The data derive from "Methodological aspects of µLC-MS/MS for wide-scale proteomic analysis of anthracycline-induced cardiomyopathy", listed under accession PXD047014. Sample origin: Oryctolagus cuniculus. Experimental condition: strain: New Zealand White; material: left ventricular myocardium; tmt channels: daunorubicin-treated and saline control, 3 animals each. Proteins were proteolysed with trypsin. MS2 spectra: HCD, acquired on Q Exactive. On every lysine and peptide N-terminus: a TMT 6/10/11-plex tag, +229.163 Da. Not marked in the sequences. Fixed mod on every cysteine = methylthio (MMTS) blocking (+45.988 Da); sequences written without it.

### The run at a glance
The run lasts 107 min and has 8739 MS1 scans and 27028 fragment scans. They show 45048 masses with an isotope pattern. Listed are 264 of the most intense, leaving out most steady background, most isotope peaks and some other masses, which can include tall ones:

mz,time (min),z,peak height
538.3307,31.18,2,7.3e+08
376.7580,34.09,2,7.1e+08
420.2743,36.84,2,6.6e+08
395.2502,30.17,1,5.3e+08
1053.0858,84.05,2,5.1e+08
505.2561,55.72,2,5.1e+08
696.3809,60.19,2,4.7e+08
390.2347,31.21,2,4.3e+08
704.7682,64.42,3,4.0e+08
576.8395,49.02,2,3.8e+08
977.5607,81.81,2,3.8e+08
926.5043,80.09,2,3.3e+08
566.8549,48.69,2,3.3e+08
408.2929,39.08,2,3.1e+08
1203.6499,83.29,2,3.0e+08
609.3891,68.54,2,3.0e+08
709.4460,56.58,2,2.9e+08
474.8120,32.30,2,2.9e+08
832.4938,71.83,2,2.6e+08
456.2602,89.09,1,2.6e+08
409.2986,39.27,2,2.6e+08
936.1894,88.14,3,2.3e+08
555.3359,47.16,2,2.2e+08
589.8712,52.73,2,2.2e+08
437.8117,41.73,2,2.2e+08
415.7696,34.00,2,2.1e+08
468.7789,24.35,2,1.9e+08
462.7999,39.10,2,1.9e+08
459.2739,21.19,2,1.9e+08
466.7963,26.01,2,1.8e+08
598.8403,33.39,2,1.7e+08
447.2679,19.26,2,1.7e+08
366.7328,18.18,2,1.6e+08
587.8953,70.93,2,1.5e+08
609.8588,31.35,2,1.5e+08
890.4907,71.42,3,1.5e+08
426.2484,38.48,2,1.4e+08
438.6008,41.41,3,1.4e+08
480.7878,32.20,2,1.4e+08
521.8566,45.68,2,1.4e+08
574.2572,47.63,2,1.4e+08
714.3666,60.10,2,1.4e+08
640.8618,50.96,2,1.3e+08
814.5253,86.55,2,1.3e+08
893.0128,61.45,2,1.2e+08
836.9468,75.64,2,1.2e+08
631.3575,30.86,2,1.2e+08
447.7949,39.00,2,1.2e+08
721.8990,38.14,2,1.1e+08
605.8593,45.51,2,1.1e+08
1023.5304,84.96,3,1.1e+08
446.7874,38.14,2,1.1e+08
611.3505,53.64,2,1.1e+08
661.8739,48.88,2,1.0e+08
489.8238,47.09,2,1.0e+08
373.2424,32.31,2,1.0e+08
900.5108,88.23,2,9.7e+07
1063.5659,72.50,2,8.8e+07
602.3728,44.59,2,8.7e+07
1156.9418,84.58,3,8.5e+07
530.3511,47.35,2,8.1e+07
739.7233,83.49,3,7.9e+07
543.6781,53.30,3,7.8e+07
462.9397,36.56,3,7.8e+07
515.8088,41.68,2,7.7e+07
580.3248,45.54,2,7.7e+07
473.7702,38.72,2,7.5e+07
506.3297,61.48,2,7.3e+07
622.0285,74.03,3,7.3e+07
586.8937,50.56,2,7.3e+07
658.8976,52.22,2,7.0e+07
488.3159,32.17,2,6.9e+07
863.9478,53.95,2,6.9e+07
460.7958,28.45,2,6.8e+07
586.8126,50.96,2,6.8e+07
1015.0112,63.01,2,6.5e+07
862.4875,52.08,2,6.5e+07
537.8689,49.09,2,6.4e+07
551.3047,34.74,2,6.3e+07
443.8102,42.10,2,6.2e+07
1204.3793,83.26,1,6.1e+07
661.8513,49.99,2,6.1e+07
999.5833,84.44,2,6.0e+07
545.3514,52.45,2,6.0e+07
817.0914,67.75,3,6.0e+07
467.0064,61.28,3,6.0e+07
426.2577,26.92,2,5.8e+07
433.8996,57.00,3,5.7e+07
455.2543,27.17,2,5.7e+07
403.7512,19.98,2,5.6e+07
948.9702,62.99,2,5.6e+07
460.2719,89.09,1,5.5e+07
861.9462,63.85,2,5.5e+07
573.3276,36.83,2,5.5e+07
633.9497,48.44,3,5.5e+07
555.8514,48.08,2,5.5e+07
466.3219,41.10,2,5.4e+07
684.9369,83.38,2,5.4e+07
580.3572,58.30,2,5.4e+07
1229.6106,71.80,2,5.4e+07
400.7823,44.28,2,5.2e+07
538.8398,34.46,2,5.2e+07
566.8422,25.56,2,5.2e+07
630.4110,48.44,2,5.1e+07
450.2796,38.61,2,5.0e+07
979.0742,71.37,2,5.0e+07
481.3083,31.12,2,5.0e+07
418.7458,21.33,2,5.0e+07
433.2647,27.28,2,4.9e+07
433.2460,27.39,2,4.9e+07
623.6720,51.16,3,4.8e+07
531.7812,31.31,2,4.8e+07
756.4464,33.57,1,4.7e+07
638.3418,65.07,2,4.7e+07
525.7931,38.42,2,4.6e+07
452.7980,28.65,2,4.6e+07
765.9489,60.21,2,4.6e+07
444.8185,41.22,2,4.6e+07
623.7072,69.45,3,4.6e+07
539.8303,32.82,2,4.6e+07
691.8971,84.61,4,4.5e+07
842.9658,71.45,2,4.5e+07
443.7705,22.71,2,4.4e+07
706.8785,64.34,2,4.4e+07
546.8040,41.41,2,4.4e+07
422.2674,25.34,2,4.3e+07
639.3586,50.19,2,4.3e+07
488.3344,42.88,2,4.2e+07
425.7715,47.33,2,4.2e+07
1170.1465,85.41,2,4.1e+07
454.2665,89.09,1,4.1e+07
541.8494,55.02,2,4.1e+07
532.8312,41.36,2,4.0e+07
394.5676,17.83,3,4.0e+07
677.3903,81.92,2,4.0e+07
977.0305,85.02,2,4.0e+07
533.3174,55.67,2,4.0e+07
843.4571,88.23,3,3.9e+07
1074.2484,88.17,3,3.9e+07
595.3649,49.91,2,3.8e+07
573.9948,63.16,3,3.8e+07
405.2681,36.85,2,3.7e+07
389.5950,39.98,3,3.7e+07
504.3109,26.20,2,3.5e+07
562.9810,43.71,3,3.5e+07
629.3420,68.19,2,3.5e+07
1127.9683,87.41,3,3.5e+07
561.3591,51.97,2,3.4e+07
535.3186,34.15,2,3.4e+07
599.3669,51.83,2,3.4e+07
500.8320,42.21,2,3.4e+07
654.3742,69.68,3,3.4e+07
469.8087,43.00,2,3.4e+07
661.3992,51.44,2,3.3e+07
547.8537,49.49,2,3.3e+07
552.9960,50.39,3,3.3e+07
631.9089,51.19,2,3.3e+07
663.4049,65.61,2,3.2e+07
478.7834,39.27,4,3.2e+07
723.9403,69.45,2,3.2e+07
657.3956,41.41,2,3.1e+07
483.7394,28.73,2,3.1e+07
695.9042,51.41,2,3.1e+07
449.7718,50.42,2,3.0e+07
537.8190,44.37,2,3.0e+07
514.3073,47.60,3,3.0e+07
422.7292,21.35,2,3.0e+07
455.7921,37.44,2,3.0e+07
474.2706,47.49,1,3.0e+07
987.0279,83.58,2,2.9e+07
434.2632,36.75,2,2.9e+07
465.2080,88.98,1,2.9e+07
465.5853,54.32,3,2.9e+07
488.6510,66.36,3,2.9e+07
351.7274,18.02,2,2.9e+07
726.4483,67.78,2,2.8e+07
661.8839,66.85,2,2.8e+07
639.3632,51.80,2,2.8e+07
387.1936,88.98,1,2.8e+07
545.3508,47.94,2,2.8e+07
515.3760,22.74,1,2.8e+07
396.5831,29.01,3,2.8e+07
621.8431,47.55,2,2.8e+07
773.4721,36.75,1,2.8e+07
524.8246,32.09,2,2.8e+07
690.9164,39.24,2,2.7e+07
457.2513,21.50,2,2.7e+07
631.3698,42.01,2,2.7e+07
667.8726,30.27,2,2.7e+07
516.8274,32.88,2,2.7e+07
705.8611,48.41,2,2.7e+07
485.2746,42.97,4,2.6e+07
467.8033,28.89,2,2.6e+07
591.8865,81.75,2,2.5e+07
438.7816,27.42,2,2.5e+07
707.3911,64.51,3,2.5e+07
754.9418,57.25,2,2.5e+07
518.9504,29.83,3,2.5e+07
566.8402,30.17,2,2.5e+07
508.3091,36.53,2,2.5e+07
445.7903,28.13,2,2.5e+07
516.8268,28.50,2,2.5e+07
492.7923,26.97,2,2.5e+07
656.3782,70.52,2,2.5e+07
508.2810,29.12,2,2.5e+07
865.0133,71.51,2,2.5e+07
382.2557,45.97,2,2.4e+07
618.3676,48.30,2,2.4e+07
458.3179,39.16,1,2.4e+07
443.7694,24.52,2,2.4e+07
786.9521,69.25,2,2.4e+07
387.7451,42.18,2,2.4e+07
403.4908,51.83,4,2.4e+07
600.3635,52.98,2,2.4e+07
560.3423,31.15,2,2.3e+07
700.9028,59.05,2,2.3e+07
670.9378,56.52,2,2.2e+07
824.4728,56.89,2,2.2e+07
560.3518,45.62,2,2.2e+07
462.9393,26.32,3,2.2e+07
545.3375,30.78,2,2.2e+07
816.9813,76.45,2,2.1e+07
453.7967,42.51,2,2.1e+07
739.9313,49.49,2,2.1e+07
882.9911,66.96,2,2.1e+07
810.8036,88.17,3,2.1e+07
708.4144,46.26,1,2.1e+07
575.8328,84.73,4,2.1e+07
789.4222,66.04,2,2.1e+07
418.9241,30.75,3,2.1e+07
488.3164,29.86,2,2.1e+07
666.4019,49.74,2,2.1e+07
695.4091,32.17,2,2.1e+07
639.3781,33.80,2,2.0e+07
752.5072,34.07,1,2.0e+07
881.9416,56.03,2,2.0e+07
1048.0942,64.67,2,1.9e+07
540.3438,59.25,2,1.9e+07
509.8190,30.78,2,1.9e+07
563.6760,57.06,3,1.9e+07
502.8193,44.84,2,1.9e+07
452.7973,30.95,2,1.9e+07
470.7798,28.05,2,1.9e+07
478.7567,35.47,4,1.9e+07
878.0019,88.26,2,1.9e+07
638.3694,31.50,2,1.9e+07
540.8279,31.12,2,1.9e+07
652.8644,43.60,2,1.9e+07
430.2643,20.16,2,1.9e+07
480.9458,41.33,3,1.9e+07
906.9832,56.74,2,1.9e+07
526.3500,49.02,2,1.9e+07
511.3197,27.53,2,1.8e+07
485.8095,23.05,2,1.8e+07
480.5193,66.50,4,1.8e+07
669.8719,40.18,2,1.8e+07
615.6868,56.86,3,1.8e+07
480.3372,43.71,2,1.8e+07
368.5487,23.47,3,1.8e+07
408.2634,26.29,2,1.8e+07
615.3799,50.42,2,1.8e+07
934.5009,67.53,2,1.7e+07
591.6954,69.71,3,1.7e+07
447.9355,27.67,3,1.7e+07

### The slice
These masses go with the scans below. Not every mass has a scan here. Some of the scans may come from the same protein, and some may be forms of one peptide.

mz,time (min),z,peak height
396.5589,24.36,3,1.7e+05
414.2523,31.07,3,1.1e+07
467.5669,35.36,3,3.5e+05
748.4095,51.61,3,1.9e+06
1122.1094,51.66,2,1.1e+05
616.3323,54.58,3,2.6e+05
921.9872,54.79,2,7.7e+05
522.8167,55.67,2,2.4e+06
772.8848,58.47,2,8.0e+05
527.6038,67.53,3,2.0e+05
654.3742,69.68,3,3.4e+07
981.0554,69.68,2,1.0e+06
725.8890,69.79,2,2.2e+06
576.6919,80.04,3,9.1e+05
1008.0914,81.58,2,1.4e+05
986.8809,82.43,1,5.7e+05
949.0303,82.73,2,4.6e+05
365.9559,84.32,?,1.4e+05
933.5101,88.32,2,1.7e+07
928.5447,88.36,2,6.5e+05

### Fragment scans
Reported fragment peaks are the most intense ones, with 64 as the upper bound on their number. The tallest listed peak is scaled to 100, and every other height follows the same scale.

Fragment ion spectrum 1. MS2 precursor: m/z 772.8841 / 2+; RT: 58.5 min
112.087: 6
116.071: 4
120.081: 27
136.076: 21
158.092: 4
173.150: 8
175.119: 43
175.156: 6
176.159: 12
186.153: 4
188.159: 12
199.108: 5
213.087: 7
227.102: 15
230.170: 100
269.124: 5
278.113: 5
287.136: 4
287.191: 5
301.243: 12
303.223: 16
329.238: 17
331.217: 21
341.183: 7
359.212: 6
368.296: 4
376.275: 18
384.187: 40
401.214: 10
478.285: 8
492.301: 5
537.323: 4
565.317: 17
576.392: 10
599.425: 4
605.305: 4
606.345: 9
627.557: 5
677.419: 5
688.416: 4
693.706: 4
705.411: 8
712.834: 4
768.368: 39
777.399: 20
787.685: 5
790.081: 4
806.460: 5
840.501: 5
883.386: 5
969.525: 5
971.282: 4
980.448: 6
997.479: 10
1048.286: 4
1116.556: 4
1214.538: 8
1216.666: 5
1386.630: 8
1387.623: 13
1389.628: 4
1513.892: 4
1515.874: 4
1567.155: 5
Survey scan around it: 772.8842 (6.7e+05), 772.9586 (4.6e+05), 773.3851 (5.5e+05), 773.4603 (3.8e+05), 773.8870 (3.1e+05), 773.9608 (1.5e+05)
Best hit: TFSPDYGFPER (99%)
Source protein: Uncharacterized protein (G1U7A6)
Peak labels:
230.170 intact tag
175.119 y(1)
384.187 y(3)-NH3
768.368 y(6)
120.081 imm. F
136.076 imm. Y
331.217 b(1)
777.399 b(5)
565.317 b(3)
303.223 a(1)
227.102 int(PE)
997.479 b(7)
401.214 y(3)
1214.538 y(10)
478.285 b(2)
213.087 int(PD)
980.448 y(8)
112.087 imm. R-NH3
199.108 int(PE-CO)
883.386 y(7)
287.136 y(2)-NH3
605.305 y(5)
537.323 a(3)
158.092 y(1)-NH3

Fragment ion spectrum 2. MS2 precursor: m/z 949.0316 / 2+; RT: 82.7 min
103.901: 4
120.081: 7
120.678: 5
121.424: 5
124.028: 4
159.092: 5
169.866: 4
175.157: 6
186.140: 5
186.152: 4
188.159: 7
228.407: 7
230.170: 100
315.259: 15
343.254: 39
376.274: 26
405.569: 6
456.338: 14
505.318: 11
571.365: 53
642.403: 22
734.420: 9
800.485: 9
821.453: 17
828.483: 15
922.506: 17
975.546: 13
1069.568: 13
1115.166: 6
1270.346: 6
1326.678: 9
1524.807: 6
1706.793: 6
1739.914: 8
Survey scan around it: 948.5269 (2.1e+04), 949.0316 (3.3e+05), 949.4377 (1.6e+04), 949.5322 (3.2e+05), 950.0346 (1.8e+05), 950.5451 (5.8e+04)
Best hit: LLDAWFTSTQEK (99%)
Source protein: Protein jagunal homolog 1 (JAGN1, G1SNM8)
Peak labels:
230.170 intact tag
571.365 b(3)
343.254 b(1)
376.274 y(1)
642.403 b(4)
922.506 y(6)
821.453 y(5)
828.483 b(5)
315.259 a(1)
456.338 b(2)
1069.568 y(7)
975.546 b(6)
505.318 y(2)
1326.678 y(9)
800.485 a(5)
734.420 y(4)
120.081 imm. F
159.092 imm. W

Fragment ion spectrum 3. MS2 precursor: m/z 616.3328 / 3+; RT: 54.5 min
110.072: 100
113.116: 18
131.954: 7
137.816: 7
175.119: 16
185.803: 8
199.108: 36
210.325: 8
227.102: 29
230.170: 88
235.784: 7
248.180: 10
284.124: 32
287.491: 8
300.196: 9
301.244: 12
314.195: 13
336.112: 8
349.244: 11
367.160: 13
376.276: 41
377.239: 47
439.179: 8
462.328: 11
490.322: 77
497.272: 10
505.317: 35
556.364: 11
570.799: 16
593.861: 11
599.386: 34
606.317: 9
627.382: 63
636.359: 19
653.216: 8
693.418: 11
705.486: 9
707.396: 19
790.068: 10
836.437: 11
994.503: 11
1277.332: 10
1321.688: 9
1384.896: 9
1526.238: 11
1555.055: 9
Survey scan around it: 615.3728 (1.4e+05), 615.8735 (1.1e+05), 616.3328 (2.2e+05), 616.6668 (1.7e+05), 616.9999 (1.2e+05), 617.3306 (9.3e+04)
Best hit: FLHPEGTEAMEK (99%)
Source protein: Ubiquitin-like protein 4A (UBL4A, B7NZQ9)
Peak labels:
110.072 imm. H
230.170 intact tag
490.322 b(2)
627.382 b(3)
377.239 b(1)
376.276 y(1)
199.108 int(PE-CO)
505.317 y(2)
599.386 a(3)
284.124 int(PEG)
227.102 int(PE)
636.359 y(3)
707.396 y(4)
570.799 b(8)^2
314.195 b(3)^2
836.437 y(5)
462.328 a(2)
349.244 a(1)
994.503 y(7)
497.272 b(7)-H2O^2
606.317 b(9)^2

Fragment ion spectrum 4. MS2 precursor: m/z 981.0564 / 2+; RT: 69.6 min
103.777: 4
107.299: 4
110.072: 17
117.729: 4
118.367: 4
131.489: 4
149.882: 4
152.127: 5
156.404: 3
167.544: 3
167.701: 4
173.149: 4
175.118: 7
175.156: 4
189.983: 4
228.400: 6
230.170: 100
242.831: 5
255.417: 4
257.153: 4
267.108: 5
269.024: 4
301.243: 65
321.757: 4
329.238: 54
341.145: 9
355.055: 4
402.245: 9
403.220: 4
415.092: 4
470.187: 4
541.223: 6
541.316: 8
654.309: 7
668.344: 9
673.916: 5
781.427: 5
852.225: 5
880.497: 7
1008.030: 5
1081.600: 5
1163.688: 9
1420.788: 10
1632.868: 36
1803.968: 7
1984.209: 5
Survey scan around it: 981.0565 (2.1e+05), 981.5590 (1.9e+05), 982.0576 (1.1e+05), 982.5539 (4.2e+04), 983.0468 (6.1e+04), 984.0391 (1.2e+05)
Best hit: VPDQEALVVLHENIR (99%)
Source protein: Medium-chain acyl-CoA ligase ACSF2, mitochondrial (ACSF2, G1SI37)
Peak labels:
230.170 intact tag
301.243 a(1)
329.238 b(1)
1632.868 y(14)
110.072 imm. H
1420.788 y(12)
668.344 y(5)
341.145 int(PDQ)
1163.688 y(10)
402.245 y(3)
541.316 b(3)
175.118 y(1)
880.497 y(7)
654.309 int(PDQEAL)
541.223 int(PDQEA)
1081.600 b(8)
781.427 y(6)
267.108 int(HE)
470.187 int(PDQE)

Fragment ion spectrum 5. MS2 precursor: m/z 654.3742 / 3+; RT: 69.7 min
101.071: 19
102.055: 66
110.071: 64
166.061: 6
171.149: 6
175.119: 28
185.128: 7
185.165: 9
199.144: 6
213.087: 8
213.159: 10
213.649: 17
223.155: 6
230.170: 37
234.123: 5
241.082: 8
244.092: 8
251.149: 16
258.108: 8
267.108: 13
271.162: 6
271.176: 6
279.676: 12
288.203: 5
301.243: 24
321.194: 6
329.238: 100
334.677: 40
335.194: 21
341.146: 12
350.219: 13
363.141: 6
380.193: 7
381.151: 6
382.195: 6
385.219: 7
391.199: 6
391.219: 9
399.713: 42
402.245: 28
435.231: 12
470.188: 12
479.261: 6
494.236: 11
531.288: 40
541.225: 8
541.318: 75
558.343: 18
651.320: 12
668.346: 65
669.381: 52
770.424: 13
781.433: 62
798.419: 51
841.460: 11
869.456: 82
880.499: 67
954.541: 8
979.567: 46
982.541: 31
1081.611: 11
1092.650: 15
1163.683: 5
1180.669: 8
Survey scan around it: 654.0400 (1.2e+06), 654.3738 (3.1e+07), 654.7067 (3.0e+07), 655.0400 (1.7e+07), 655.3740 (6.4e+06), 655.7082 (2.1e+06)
The same neutral mass as scan 4, in a different charge state and at about the same time. Shared peaks include scan 4's b(3), b(8), y(1), y(3), y(5), y(6), y(7) and y(10).
Best hit: VPDQEALVVLHENIR (99%)
Source protein: Medium-chain acyl-CoA ligase ACSF2, mitochondrial (ACSF2, G1SI37)
Peak labels:
329.238 b(1)
869.456 b(6)
541.318 b(3)
880.499 y(7)
102.055 imm. E
668.346 y(5)
110.071 imm. H
781.433 y(6)
669.381 b(4)
798.419 b(5)
979.567 y(8)
334.677 y(5)^2
531.288 y(4)
230.170 intact tag
982.541 b(7)
402.245 y(3)
175.119 y(1)
301.243 a(1)
101.071 imm. Q
251.149 int(LH)
1092.650 y(9)
267.108 int(HE)
770.424 a(5)
350.219 int(VLH)
470.188 int(PDQE)
341.146 int(PDQ)
651.320 y(5)-NH3
494.236 int(LHEN)
1081.611 b(8)
841.460 a(6)
213.159 int(LV)
185.165 int(LV-CO)
391.219 y(6)^2
541.225 int(PDQEA)
954.541 a(7)
258.108 int(QE)
244.092 int(DQ)
1180.669 b(9)
213.087 int(PD)
185.128 int(AL)
380.193 int(LHE)
385.219 y(3)-NH3
223.155 int(LH-CO)
479.261 int(VLHE)
171.149 int(VV-CO)
363.141 int(HEN-H2O)
271.176 y(2)-NH3
381.151 int(HEN)
199.144 int(VV)
1163.683 y(10)
288.203 y(2)

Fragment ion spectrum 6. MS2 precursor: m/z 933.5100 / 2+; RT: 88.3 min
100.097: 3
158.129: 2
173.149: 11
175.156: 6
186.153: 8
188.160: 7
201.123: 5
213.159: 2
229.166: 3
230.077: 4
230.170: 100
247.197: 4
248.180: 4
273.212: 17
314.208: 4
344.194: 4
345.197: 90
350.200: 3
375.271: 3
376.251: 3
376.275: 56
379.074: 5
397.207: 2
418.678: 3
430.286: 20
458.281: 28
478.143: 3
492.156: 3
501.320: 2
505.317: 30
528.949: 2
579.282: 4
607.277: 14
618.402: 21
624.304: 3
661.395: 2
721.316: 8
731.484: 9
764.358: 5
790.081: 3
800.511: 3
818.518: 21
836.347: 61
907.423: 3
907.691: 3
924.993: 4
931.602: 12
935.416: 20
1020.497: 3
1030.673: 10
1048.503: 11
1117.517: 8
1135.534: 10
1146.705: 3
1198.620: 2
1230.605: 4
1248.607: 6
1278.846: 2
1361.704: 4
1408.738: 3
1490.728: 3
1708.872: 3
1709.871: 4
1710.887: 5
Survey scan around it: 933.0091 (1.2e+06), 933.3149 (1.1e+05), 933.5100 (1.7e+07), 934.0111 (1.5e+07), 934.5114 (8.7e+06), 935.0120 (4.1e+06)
Best hit: DICNDVLSLLEK (99%)
Source protein: Tyrosine 3-monooxygenase/tryptophan 5-monooxygenase activation protein zeta (YWHAZ, G1SDY5)
Peak labels:
230.170 intact tag
345.197 b(1)
836.347 b(5)
376.275 y(1)
505.317 y(2)
458.281 b(2)
618.402 y(3)
818.518 y(5)
430.286 a(2)
935.416 b(6)
607.277 b(3)
931.602 y(6)
1048.503 b(7)
1030.673 y(7)
1135.534 b(8)
731.484 y(4)
721.316 b(4)
1117.517 b(8)-H2O
1248.607 b(9)
201.123 int(LS)
379.074 int(CND)
579.282 a(3)
1361.704 b(10)
924.993 prec-NH3^2
230.077 int(ND)
1230.605 b(9)-H2O
314.208 int(LSL)
478.143 int(CNDV)
1490.728 b(11)
1408.738 y(10)
907.423 a(6)
492.156 int(ICND)
800.511 y(5)-H2O
213.159 int(VL)

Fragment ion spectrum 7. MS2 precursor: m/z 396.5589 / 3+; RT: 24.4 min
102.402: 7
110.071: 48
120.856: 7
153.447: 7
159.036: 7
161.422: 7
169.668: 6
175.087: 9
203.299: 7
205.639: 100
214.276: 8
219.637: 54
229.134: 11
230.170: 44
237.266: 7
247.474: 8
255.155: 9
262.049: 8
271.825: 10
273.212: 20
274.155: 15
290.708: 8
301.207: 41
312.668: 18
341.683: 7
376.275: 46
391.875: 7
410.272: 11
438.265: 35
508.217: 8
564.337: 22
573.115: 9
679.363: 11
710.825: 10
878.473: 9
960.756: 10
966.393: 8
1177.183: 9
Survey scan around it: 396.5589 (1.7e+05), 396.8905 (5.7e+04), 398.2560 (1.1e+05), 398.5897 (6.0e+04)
Best hit: AHADGMK (98%)
Source protein: Golgin A4 (GOLGA4, U3KPD0)
Peak labels:
219.637 b(2)^2
110.071 imm. H
376.275 y(1)
230.170 intact tag
301.207 b(1)
438.265 b(2)
564.337 y(3)
273.212 a(1)
312.668 b(4)^2
679.363 y(4)
410.272 a(2)
255.155 b(3)^2

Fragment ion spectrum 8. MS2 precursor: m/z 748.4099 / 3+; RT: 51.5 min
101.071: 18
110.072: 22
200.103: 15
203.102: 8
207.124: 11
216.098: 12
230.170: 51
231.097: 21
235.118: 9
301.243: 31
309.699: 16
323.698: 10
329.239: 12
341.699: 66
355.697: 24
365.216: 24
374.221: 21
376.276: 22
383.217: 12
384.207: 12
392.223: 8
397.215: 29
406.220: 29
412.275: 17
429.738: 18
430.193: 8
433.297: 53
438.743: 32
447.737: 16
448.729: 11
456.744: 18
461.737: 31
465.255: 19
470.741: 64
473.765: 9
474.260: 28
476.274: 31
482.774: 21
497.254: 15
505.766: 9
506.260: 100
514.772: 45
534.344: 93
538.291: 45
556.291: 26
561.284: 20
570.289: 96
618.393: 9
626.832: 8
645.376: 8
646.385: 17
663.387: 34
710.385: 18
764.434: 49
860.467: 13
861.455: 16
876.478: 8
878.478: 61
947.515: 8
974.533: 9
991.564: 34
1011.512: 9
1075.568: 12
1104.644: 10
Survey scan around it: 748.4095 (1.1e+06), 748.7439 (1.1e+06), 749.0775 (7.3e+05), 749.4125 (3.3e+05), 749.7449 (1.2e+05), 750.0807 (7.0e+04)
Best hit: VM[+15.9949]PHTEAQILNTETGK (99%)
Source protein: Medium-chain acyl-CoA ligase ACSF2, mitochondrial (ACSF2, G1SI37)
Peak labels:
506.260 b(7)^2
570.289 b(8)^2
534.344 y(3)
470.741 b(6)^2
878.478 y(6)
433.297 y(2)
230.170 intact tag
764.434 y(5)
663.387 y(4)
991.564 y(7)
461.737 b(6)-H2O^2
301.243 a(1)
476.274 b(2)
406.220 b(5)^2
397.215 b(5)-H2O^2
355.697 b(4)^2
110.072 imm. H
376.276 y(1)
231.097 int(TE)
561.284 b(8)-H2O^2
710.385 b(4)
101.071 imm. Q
412.275 b(2)-CH4SO
646.385 b(4)-CH4SO
861.455 y(6)-NH3
200.103 int(AQ)
497.254 b(7)-H2O^2
860.467 y(6)-H2O
329.239 b(1)
216.098 int(NT)
1075.568 b(8)-CH4SO
207.124 int(PH-CO)
1104.644 y(8)
1011.512 b(7)
974.533 y(7)-NH3
235.118 int(PH)
645.376 y(4)-H2O
947.515 b(7)-CH4SO
203.102 int(TE-CO)
876.478 b(6)-CH4SO
430.193 int(TEAQ)
626.832 b(9)^2

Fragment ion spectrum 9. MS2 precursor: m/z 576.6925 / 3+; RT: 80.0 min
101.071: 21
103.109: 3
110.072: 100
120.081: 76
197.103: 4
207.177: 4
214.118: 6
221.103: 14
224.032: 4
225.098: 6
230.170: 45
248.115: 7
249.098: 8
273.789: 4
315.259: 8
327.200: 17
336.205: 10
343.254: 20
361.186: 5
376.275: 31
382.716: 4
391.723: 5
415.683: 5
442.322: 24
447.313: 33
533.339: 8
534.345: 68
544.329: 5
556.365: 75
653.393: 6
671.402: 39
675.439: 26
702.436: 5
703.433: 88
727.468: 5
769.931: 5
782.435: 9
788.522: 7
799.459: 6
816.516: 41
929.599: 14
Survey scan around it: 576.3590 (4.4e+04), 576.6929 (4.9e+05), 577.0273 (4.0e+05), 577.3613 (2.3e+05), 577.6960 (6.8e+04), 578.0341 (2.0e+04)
Best hit: IVNFLLQHSAK (99%)
Source protein: Ankyrin 3 (ANK3, G1SJX5)
Peak labels:
110.072 imm. H
703.433 b(4)
120.081 imm. F
556.365 b(3)
534.345 y(3)
230.170 intact tag
816.516 b(5)
671.402 y(4)
447.313 y(2)
376.275 y(1)
675.439 a(4)
442.322 b(2)
101.071 imm. Q
343.254 b(1)
327.200 y(4)-H2O^2
929.599 b(6)
336.205 y(4)^2
782.435 y(5)-NH3
315.259 a(1)
788.522 a(5)
653.393 y(4)-H2O
225.098 int(HS)
799.459 y(5)
214.118 int(VN)
391.723 y(5)-NH3^2
361.186 int(VNF)
197.103 int(HS-CO)

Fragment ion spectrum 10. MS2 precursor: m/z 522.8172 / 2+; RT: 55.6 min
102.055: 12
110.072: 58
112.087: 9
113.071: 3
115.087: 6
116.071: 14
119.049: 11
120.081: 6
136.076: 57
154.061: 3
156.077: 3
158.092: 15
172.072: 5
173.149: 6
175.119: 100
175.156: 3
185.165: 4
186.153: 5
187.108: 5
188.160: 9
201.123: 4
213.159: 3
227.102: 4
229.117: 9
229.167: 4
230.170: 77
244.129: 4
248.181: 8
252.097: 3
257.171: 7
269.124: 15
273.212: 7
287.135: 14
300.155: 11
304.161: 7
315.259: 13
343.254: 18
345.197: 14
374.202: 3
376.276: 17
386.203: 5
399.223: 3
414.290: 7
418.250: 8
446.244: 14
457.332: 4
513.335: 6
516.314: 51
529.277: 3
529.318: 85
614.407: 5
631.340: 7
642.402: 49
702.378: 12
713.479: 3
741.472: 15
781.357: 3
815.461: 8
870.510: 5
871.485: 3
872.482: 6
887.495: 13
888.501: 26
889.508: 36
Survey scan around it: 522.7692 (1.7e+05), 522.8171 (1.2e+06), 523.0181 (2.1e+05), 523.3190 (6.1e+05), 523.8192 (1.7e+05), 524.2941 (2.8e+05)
Best hit: LADLVER (85%); alternatively anything else (15%)
Source protein: Aldehyde dehydrogenase 1 family member A2 (ALDH1A2, G1TCP3)
Peak labels:
175.119 y(1)
529.318 b(3)
230.170 intact tag
516.314 y(4)
642.402 b(4)
343.254 b(1)
741.472 b(5)
158.092 y(1)-NH3
287.135 y(2)-NH3
315.259 a(1)
102.055 imm. E
702.378 y(6)
300.155 int(ADL)
112.087 imm. R-NH3
229.117 int(DL)
414.290 b(2)
631.340 y(5)
304.161 y(2)
614.407 a(4)
386.203 y(3)-NH3
870.510 b(6)
185.165 int(LV-CO)
201.123 int(DL-CO)
713.479 a(5)
399.223 int(ADLV)
213.159 int(LV)

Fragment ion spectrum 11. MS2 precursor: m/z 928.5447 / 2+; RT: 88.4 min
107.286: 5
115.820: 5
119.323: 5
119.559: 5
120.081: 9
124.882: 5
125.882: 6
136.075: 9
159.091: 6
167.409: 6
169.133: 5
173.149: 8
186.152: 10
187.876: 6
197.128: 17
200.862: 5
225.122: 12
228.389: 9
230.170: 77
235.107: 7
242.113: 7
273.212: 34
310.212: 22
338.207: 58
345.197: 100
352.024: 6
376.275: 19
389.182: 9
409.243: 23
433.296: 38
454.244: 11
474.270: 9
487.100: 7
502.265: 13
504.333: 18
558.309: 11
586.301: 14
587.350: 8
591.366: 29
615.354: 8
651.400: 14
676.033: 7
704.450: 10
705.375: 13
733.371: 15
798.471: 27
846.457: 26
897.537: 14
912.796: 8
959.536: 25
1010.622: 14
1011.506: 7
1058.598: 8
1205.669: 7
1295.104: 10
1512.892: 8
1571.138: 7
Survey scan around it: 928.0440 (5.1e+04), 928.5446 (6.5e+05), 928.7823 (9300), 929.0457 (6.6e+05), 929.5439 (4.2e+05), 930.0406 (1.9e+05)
Best hit: DPGSFLLVFFAGK (99%)
Source protein: Alpha-1-acid glycoprotein (ORM1, P25227)
Peak labels:
345.197 b(1)
230.170 intact tag
433.296 y(2)
798.471 y(5)
846.457 b(6)
959.536 b(7)
376.275 y(1)
504.333 y(3)
733.371 b(5)
897.537 y(6)
586.301 b(4)
1010.622 y(7)
651.400 y(4)
502.265 int(PGSFL)
705.375 a(5)
558.309 a(4)
120.081 imm. F
389.182 int(PGSF)
1058.598 b(8)
242.113 int(PGS)
1205.669 b(9)

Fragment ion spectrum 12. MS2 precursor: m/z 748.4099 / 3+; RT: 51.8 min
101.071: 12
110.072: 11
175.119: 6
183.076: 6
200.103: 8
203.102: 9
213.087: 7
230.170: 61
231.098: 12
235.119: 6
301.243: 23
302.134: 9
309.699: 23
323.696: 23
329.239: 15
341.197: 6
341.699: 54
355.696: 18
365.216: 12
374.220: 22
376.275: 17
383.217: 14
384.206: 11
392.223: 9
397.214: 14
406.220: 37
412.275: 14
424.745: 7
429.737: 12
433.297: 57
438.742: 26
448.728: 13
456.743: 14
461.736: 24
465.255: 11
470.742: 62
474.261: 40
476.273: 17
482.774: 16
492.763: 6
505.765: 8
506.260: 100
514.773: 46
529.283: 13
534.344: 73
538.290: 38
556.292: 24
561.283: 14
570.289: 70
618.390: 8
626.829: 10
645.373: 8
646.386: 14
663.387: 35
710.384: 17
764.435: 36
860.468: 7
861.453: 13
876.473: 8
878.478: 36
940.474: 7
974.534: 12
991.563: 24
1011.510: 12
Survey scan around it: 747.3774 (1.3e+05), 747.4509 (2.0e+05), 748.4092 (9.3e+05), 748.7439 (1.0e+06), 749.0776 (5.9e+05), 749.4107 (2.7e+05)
Same precursor as scan 8 and at about the same time. Shared peaks include scan 8's b(9)^2, y(1), y(2), y(3), y(4), y(5), y(6) and y(7).
Best hit: VM[+15.9949]PHTEAQILNTETGK (99%)
Source protein: Medium-chain acyl-CoA ligase ACSF2, mitochondrial (ACSF2, G1SI37)
Peak labels:
506.260 b(7)^2
534.344 y(3)
570.289 b(8)^2
470.742 b(6)^2
230.170 intact tag
433.297 y(2)
406.220 b(5)^2
764.435 y(5)
878.478 y(6)
663.387 y(4)
461.736 b(6)-H2O^2
991.563 y(7)
301.243 a(1)
355.696 b(4)^2
376.275 y(1)
476.273 b(2)
710.384 b(4)
329.239 b(1)
646.386 b(4)-CH4SO
412.275 b(2)-CH4SO
397.214 b(5)-H2O^2
561.283 b(8)-H2O^2
861.453 y(6)-NH3
974.534 y(7)-NH3
101.071 imm. Q
231.098 int(TE)
1011.510 b(7)
110.072 imm. H
626.829 b(9)^2
203.102 int(TE-CO)
302.134 int(TEA)
200.103 int(AQ)
876.473 b(6)-CH4SO
645.373 y(4)-H2O
940.474 b(6)
213.087 int(TE-H2O)
860.468 y(6)-H2O
235.119 int(PH)

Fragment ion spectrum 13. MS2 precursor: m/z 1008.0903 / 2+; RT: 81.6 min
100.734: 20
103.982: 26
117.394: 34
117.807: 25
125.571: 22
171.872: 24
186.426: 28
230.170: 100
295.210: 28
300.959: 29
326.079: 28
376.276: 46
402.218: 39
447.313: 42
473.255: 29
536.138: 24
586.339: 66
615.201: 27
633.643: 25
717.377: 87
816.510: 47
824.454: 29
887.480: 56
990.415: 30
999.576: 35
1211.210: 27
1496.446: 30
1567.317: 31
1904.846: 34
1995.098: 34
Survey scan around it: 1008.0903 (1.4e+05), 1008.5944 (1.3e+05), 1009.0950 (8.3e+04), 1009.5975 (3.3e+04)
Best hit: GDALMVAQLAGIQAAK (99%)
Source protein: Molybdenum cofactor synthesis 1 (MOCS1, G1SRG7)
Peak labels:
230.170 intact tag
717.377 b(5)
586.339 b(4)
887.480 b(7)
816.510 y(6)
376.276 y(1)
447.313 y(2)
402.218 b(2)
999.576 prec-NH3^2
473.255 b(3)

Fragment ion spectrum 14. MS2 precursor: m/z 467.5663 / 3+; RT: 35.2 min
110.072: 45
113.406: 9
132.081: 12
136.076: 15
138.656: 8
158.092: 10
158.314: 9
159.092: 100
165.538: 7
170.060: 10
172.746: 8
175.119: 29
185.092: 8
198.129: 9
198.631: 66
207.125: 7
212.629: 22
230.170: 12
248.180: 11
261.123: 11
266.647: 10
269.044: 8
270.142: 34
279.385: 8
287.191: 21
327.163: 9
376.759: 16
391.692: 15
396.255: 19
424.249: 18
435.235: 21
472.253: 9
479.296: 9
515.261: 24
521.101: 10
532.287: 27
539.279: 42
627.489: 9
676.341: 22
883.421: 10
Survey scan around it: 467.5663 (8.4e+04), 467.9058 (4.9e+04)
Best hit: GHDWGSPPYR (90%)
Source protein: Sushi domain containing 2 (SUSD2, A0A5F9D5W0)
Peak labels:
159.092 imm. W
110.072 imm. H
539.279 b(3)
270.142 b(3)^2
175.119 y(1)
532.287 y(4)
515.261 y(4)-NH3
212.629 b(2)^2
676.341 y(6)
435.235 y(3)
287.191 b(1)
396.255 a(2)
424.249 b(2)
391.692 b(5)^2
136.076 imm. Y
230.170 intact tag
261.123 int(PY)
266.647 y(4)^2
158.092 y(1)-NH3
185.092 int(SP)

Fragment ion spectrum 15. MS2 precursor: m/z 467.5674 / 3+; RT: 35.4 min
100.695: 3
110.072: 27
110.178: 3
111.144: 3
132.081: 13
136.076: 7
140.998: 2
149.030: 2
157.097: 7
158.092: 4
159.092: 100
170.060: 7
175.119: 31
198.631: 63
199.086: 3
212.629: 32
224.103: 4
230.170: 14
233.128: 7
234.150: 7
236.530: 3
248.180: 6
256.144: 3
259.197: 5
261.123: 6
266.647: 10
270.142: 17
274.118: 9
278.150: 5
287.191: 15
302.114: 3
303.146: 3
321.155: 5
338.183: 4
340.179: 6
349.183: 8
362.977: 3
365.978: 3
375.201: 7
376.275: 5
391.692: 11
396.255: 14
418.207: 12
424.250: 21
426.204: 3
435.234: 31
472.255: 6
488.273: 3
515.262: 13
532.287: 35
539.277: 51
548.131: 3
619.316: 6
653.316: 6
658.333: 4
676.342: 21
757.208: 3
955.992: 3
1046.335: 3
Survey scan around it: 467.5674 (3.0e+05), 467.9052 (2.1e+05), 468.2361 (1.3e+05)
Same precursor as scan 14 and at about the same time. Shared peaks include scan 14's b(3), b(3)^2, b(5)^2, y(1), y(3), y(4), y(4)^2 and y(6).
Best hit: GHDWGSPPYR (99%)
Source protein: Sushi domain containing 2 (SUSD2, A0A5F9D5W0)
Peak labels:
159.092 imm. W
539.277 b(3)
532.287 y(4)
212.629 b(2)^2
435.234 y(3)
175.119 y(1)
110.072 imm. H
424.250 b(2)
676.342 y(6)
270.142 b(3)^2
287.191 b(1)
230.170 intact tag
396.255 a(2)
515.262 y(4)-NH3
418.207 y(3)-NH3
391.692 b(5)^2
266.647 y(4)^2
274.118 int(DW-CO)
136.076 imm. Y
233.128 int(PY-CO)
261.123 int(PY)
619.316 y(5)
259.197 a(1)
321.155 y(2)-NH3
658.333 y(6)-H2O
158.092 y(1)-NH3
338.183 y(2)
426.204 b(6)-H2O^2
302.114 int(DW)

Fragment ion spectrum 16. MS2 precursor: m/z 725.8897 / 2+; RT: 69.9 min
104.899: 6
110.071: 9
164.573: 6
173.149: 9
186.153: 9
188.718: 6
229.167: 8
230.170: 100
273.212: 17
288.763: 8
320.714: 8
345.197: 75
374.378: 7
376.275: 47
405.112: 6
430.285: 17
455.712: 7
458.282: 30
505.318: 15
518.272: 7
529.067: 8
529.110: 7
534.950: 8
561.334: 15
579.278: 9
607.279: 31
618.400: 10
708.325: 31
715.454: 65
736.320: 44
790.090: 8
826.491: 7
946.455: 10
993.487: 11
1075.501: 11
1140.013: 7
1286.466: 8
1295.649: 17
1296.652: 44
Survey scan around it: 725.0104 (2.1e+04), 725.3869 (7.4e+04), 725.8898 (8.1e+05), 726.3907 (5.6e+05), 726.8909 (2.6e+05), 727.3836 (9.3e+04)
Best hit: DLCEPLEK (99%)
Source protein: Alpha-1-acid glycoprotein (ORM1, P25227)
Peak labels:
230.170 intact tag
345.197 b(1)
715.454 y(4)
376.275 y(1)
736.320 b(4)
708.325 a(4)
607.279 b(3)
458.282 b(2)
430.285 a(2)
505.318 y(2)
993.487 y(6)
1075.501 b(7)
946.455 b(6)
618.400 y(3)
579.278 a(3)
826.491 y(5)-H2O

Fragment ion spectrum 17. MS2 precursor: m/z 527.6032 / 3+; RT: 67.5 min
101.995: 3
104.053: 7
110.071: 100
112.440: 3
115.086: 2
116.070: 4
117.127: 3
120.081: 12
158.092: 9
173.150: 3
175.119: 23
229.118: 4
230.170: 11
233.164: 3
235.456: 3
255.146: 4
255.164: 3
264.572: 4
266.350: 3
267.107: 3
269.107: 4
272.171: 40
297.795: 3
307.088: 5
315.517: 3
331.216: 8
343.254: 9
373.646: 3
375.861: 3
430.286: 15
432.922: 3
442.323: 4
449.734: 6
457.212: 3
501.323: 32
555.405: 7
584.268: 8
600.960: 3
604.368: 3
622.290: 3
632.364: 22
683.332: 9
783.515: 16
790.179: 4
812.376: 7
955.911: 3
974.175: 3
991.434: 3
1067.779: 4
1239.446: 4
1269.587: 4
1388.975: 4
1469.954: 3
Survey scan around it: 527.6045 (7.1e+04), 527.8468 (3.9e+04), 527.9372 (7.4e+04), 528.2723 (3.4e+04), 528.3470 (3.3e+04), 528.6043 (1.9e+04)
Best hit: TVAMHEVFLCR (99%)
Source protein: Sorting nexin (SNX6, U3KMD1)
Peak labels:
110.071 imm. H
501.323 b(3)
175.119 y(1)
632.364 b(4)
430.286 b(2)
120.081 imm. F
230.170 intact tag
683.332 y(5)
158.092 y(1)-NH3
584.268 y(4)
331.216 b(1)
812.376 y(6)
104.053 imm. M
449.734 b(6)^2
307.088 y(2)-NH3
269.107 int(MH)
229.118 int(EV)
267.107 int(HE)
604.368 a(4)

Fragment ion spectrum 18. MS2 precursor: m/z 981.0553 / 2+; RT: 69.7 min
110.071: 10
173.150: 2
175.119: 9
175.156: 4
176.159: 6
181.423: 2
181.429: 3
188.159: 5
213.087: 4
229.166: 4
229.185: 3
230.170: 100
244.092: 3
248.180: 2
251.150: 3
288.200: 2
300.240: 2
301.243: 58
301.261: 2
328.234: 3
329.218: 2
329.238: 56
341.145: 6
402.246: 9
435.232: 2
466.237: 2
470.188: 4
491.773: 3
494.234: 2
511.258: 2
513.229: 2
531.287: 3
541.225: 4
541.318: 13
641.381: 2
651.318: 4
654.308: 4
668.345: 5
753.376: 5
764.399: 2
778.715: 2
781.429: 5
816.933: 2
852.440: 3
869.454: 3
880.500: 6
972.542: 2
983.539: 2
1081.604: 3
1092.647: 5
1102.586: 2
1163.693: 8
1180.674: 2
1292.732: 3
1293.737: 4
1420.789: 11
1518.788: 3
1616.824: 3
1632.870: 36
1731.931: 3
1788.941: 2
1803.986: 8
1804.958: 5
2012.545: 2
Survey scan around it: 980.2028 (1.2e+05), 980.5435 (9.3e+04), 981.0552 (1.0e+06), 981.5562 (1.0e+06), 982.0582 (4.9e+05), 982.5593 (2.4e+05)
Same precursor as scan 4 and at about the same time. Shared peaks include that scan's y(1), y(3), y(5), y(6), y(7), y(10), y(12) and y(14).
Best hit: VPDQEALVVLHENIR (99%)
Source protein: Medium-chain acyl-CoA ligase ACSF2, mitochondrial (ACSF2, G1SI37)
Peak labels:
230.170 intact tag
301.243 a(1)
329.238 b(1)
1632.870 y(14)
541.318 b(3)
1420.789 y(12)
110.071 imm. H
175.119 y(1)
402.246 y(3)
1163.693 y(10)
880.500 y(7)
341.145 int(PDQ)
668.345 y(5)
781.429 y(6)
1092.647 y(9)
654.308 int(PDQEAL)
541.225 int(PDQEA)
470.188 int(PDQE)
651.318 y(5)-NH3
1293.737 y(11) isotope
213.087 int(PD)
1518.788 y(13)-NH3
1081.604 b(8)
1292.732 y(11)
244.092 int(DQ)
531.287 y(4)
251.150 int(LH)
869.454 b(6)
494.234 int(LHEN)
972.542 prec-NH3^2
764.399 y(6)-NH3
1180.674 b(9)
288.200 y(2)
816.933 y(14)^2

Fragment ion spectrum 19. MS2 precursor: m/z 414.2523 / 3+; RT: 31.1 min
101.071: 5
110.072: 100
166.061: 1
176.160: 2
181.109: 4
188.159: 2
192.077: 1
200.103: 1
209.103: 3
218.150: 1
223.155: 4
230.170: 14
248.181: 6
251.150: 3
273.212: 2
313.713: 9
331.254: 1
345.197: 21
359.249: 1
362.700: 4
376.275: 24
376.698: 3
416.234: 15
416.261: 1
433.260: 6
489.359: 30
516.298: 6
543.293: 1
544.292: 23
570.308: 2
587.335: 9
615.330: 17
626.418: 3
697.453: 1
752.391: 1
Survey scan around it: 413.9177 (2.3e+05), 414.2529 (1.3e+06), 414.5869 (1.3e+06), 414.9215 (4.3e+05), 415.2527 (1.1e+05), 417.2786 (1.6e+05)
Best hit: EQGAHIK (90%)
Source protein: Ankyrin 3 (ANK3, G1SJX5)
Peak labels:
110.072 imm. H
489.359 y(2)
376.275 y(1)
544.292 b(3)
615.330 b(4)
230.170 intact tag
587.335 a(4)
313.713 y(3)^2
433.260 y(6)-NH3^2
516.298 a(3)
101.071 imm. Q
223.155 int(HI-CO)
181.109 int(AH-CO)
626.418 y(3)
209.103 int(AH)
376.698 b(5)^2
251.150 int(HI)
359.249 y(1)-NH3
752.391 b(5)
697.453 y(4)

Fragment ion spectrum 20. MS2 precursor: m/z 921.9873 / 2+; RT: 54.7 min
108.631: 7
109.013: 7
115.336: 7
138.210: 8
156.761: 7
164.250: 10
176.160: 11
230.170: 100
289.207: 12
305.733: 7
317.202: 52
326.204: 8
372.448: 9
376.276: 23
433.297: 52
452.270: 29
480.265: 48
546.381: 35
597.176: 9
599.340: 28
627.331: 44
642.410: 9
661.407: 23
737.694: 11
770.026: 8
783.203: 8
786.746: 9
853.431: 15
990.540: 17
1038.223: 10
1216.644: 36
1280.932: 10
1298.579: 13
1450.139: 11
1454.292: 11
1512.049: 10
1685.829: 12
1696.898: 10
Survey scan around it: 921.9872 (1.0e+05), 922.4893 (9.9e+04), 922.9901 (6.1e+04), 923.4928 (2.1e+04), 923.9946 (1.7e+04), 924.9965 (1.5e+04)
Best hit: SYFPESQNDIGK (99%)
Source protein: Ankyrin 3 (ANK3, G1SJX5)
Peak labels:
230.170 intact tag
317.202 b(1)
433.297 y(2)
480.265 b(2)
627.331 b(3)
1216.644 y(9)
546.381 y(3)
452.270 a(2)
599.340 a(3)
376.276 y(1)
661.407 y(4)
990.540 y(7)
853.431 b(5)
289.207 a(1)

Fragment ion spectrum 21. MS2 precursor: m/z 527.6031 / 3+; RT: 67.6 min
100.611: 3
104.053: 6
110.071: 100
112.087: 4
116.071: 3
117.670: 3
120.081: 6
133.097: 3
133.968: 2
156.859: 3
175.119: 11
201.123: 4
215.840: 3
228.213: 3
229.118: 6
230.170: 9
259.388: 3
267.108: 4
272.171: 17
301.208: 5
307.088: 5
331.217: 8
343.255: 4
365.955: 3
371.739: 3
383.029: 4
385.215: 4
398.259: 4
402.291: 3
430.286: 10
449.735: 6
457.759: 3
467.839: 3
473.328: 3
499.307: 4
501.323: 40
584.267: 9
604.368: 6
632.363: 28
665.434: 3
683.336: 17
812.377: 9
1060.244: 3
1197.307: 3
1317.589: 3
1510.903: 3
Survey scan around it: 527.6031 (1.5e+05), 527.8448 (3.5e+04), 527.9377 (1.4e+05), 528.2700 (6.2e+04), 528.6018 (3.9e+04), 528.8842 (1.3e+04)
The same precursor as scan 17 and at about the same time. Shared peaks include that scan's b(2), b(3), b(4), b(6)^2, y(1), y(4), y(5) and y(6).
Best hit: TVAMHEVFLCR (99%)
Source protein: Sorting nexin (SNX6, U3KMD1)
Peak labels:
110.071 imm. H
501.323 b(3)
632.363 b(4)
683.336 y(5)
175.119 y(1)
430.286 b(2)
230.170 intact tag
584.267 y(4)
812.377 y(6)
331.217 b(1)
449.735 b(6)^2
229.118 int(EV)
104.053 imm. M
604.368 a(4)
120.081 imm. F
307.088 y(2)-NH3
385.215 b(5)^2
112.087 imm. R-NH3
201.123 int(EV-CO)
267.108 int(HE)
473.328 a(3)
402.291 a(2)

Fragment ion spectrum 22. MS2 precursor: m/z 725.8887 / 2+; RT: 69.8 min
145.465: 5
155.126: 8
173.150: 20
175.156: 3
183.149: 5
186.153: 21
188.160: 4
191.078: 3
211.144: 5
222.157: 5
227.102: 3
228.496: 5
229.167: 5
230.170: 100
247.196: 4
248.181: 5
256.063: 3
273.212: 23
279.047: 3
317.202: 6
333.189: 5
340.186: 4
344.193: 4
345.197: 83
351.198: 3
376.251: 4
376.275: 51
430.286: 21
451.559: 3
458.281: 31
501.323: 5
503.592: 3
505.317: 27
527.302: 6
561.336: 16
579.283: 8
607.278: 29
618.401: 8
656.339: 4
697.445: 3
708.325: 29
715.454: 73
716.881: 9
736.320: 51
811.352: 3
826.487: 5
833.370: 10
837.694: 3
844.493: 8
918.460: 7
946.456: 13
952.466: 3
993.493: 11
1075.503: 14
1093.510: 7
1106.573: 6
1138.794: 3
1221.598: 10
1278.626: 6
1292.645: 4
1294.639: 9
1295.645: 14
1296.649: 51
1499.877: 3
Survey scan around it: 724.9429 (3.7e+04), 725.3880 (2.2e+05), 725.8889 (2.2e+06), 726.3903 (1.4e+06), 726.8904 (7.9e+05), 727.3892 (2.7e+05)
Same precursor as scan 16 and at about the same time. The peaks in common include that scan's b(4), b(6), b(7), y(1), y(2), y(3), y(4) and y(6).
Best hit: DLCEPLEK (99%)
Source protein: Alpha-1-acid glycoprotein (ORM1, P25227)
Peak labels:
230.170 intact tag
345.197 b(1)
715.454 y(4)
376.275 y(1)
736.320 b(4)
458.281 b(2)
607.278 b(3)
708.325 a(4)
505.317 y(2)
430.286 a(2)
1075.503 b(7)
946.456 b(6)
993.493 y(6)
833.370 b(5)
716.881 prec-H2O^2
579.283 a(3)
844.493 y(5)
618.401 y(3)
918.460 a(6)
1106.573 y(7)
317.202 a(1)
826.487 y(5)-H2O
211.144 int(PL)
183.149 int(PL-CO)
340.186 int(EPL)
697.445 y(4)-H2O
279.047 int(CE)
227.102 int(EP)

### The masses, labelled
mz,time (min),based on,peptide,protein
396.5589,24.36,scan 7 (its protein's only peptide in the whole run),AHADGMK,GOLGA4 (rests on one peptide)
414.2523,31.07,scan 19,EQGAHIK,ANK3
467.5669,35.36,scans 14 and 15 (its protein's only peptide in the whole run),GHDWGSPPYR,SUSD2 (rests on one peptide)
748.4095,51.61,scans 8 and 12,VM[+15.9949]PHTEAQILNTETGK,ACSF2
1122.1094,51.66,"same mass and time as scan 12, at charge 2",VM[+15.9949]PHTEAQILNTETGK,ACSF2
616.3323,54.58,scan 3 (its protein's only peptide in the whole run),FLHPEGTEAMEK,UBL4A (rests on one peptide)
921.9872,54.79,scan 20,SYFPESQNDIGK,ANK3
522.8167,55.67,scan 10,LADLVER,ALDH1A2
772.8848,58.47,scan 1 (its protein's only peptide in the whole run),TFSPDYGFPER,Uncharacterized protein (G1U7A6) (rests on one peptide)
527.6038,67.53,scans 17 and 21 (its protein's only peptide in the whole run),TVAMHEVFLCR,SNX6 (rests on one peptide)
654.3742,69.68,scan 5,VPDQEALVVLHENIR,ACSF2
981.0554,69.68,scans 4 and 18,VPDQEALVVLHENIR,ACSF2
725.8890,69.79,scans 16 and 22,DLCEPLEK,ORM1
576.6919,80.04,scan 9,IVNFLLQHSAK,ANK3
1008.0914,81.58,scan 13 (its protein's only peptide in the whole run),GDALMVAQLAGIQAAK,MOCS1 (rests on one peptide)
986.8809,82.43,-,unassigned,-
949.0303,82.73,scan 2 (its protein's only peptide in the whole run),LLDAWFTSTQEK,JAGN1 (rests on one peptide)
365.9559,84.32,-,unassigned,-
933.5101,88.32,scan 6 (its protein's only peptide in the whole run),DICNDVLSLLEK,YWHAZ (rests on one peptide)
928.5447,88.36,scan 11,DPGSFLLVFFAGK,ORM1

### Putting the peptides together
- Scans 4, 5, 8, 12 and 18: 2 peptides of Medium-chain acyl-CoA ligase ACSF2, mitochondrial (ACSF2, G1SI37). These scans cover residues 85-99 and 436-451 of its 615 residues.
- Scans 9, 19 and 20: 3 peptides of Ankyrin 3 (ANK3, G1SJX5). These scans cover residues 744-754, 2706-2712 and 4251-4262 of its 4364 residues.
- Scans 11, 16 and 22: 2 peptides of Alpha-1-acid glycoprotein (ORM1, P25227). These scans cover residues 124-136 and 181-188 of its 201 residues.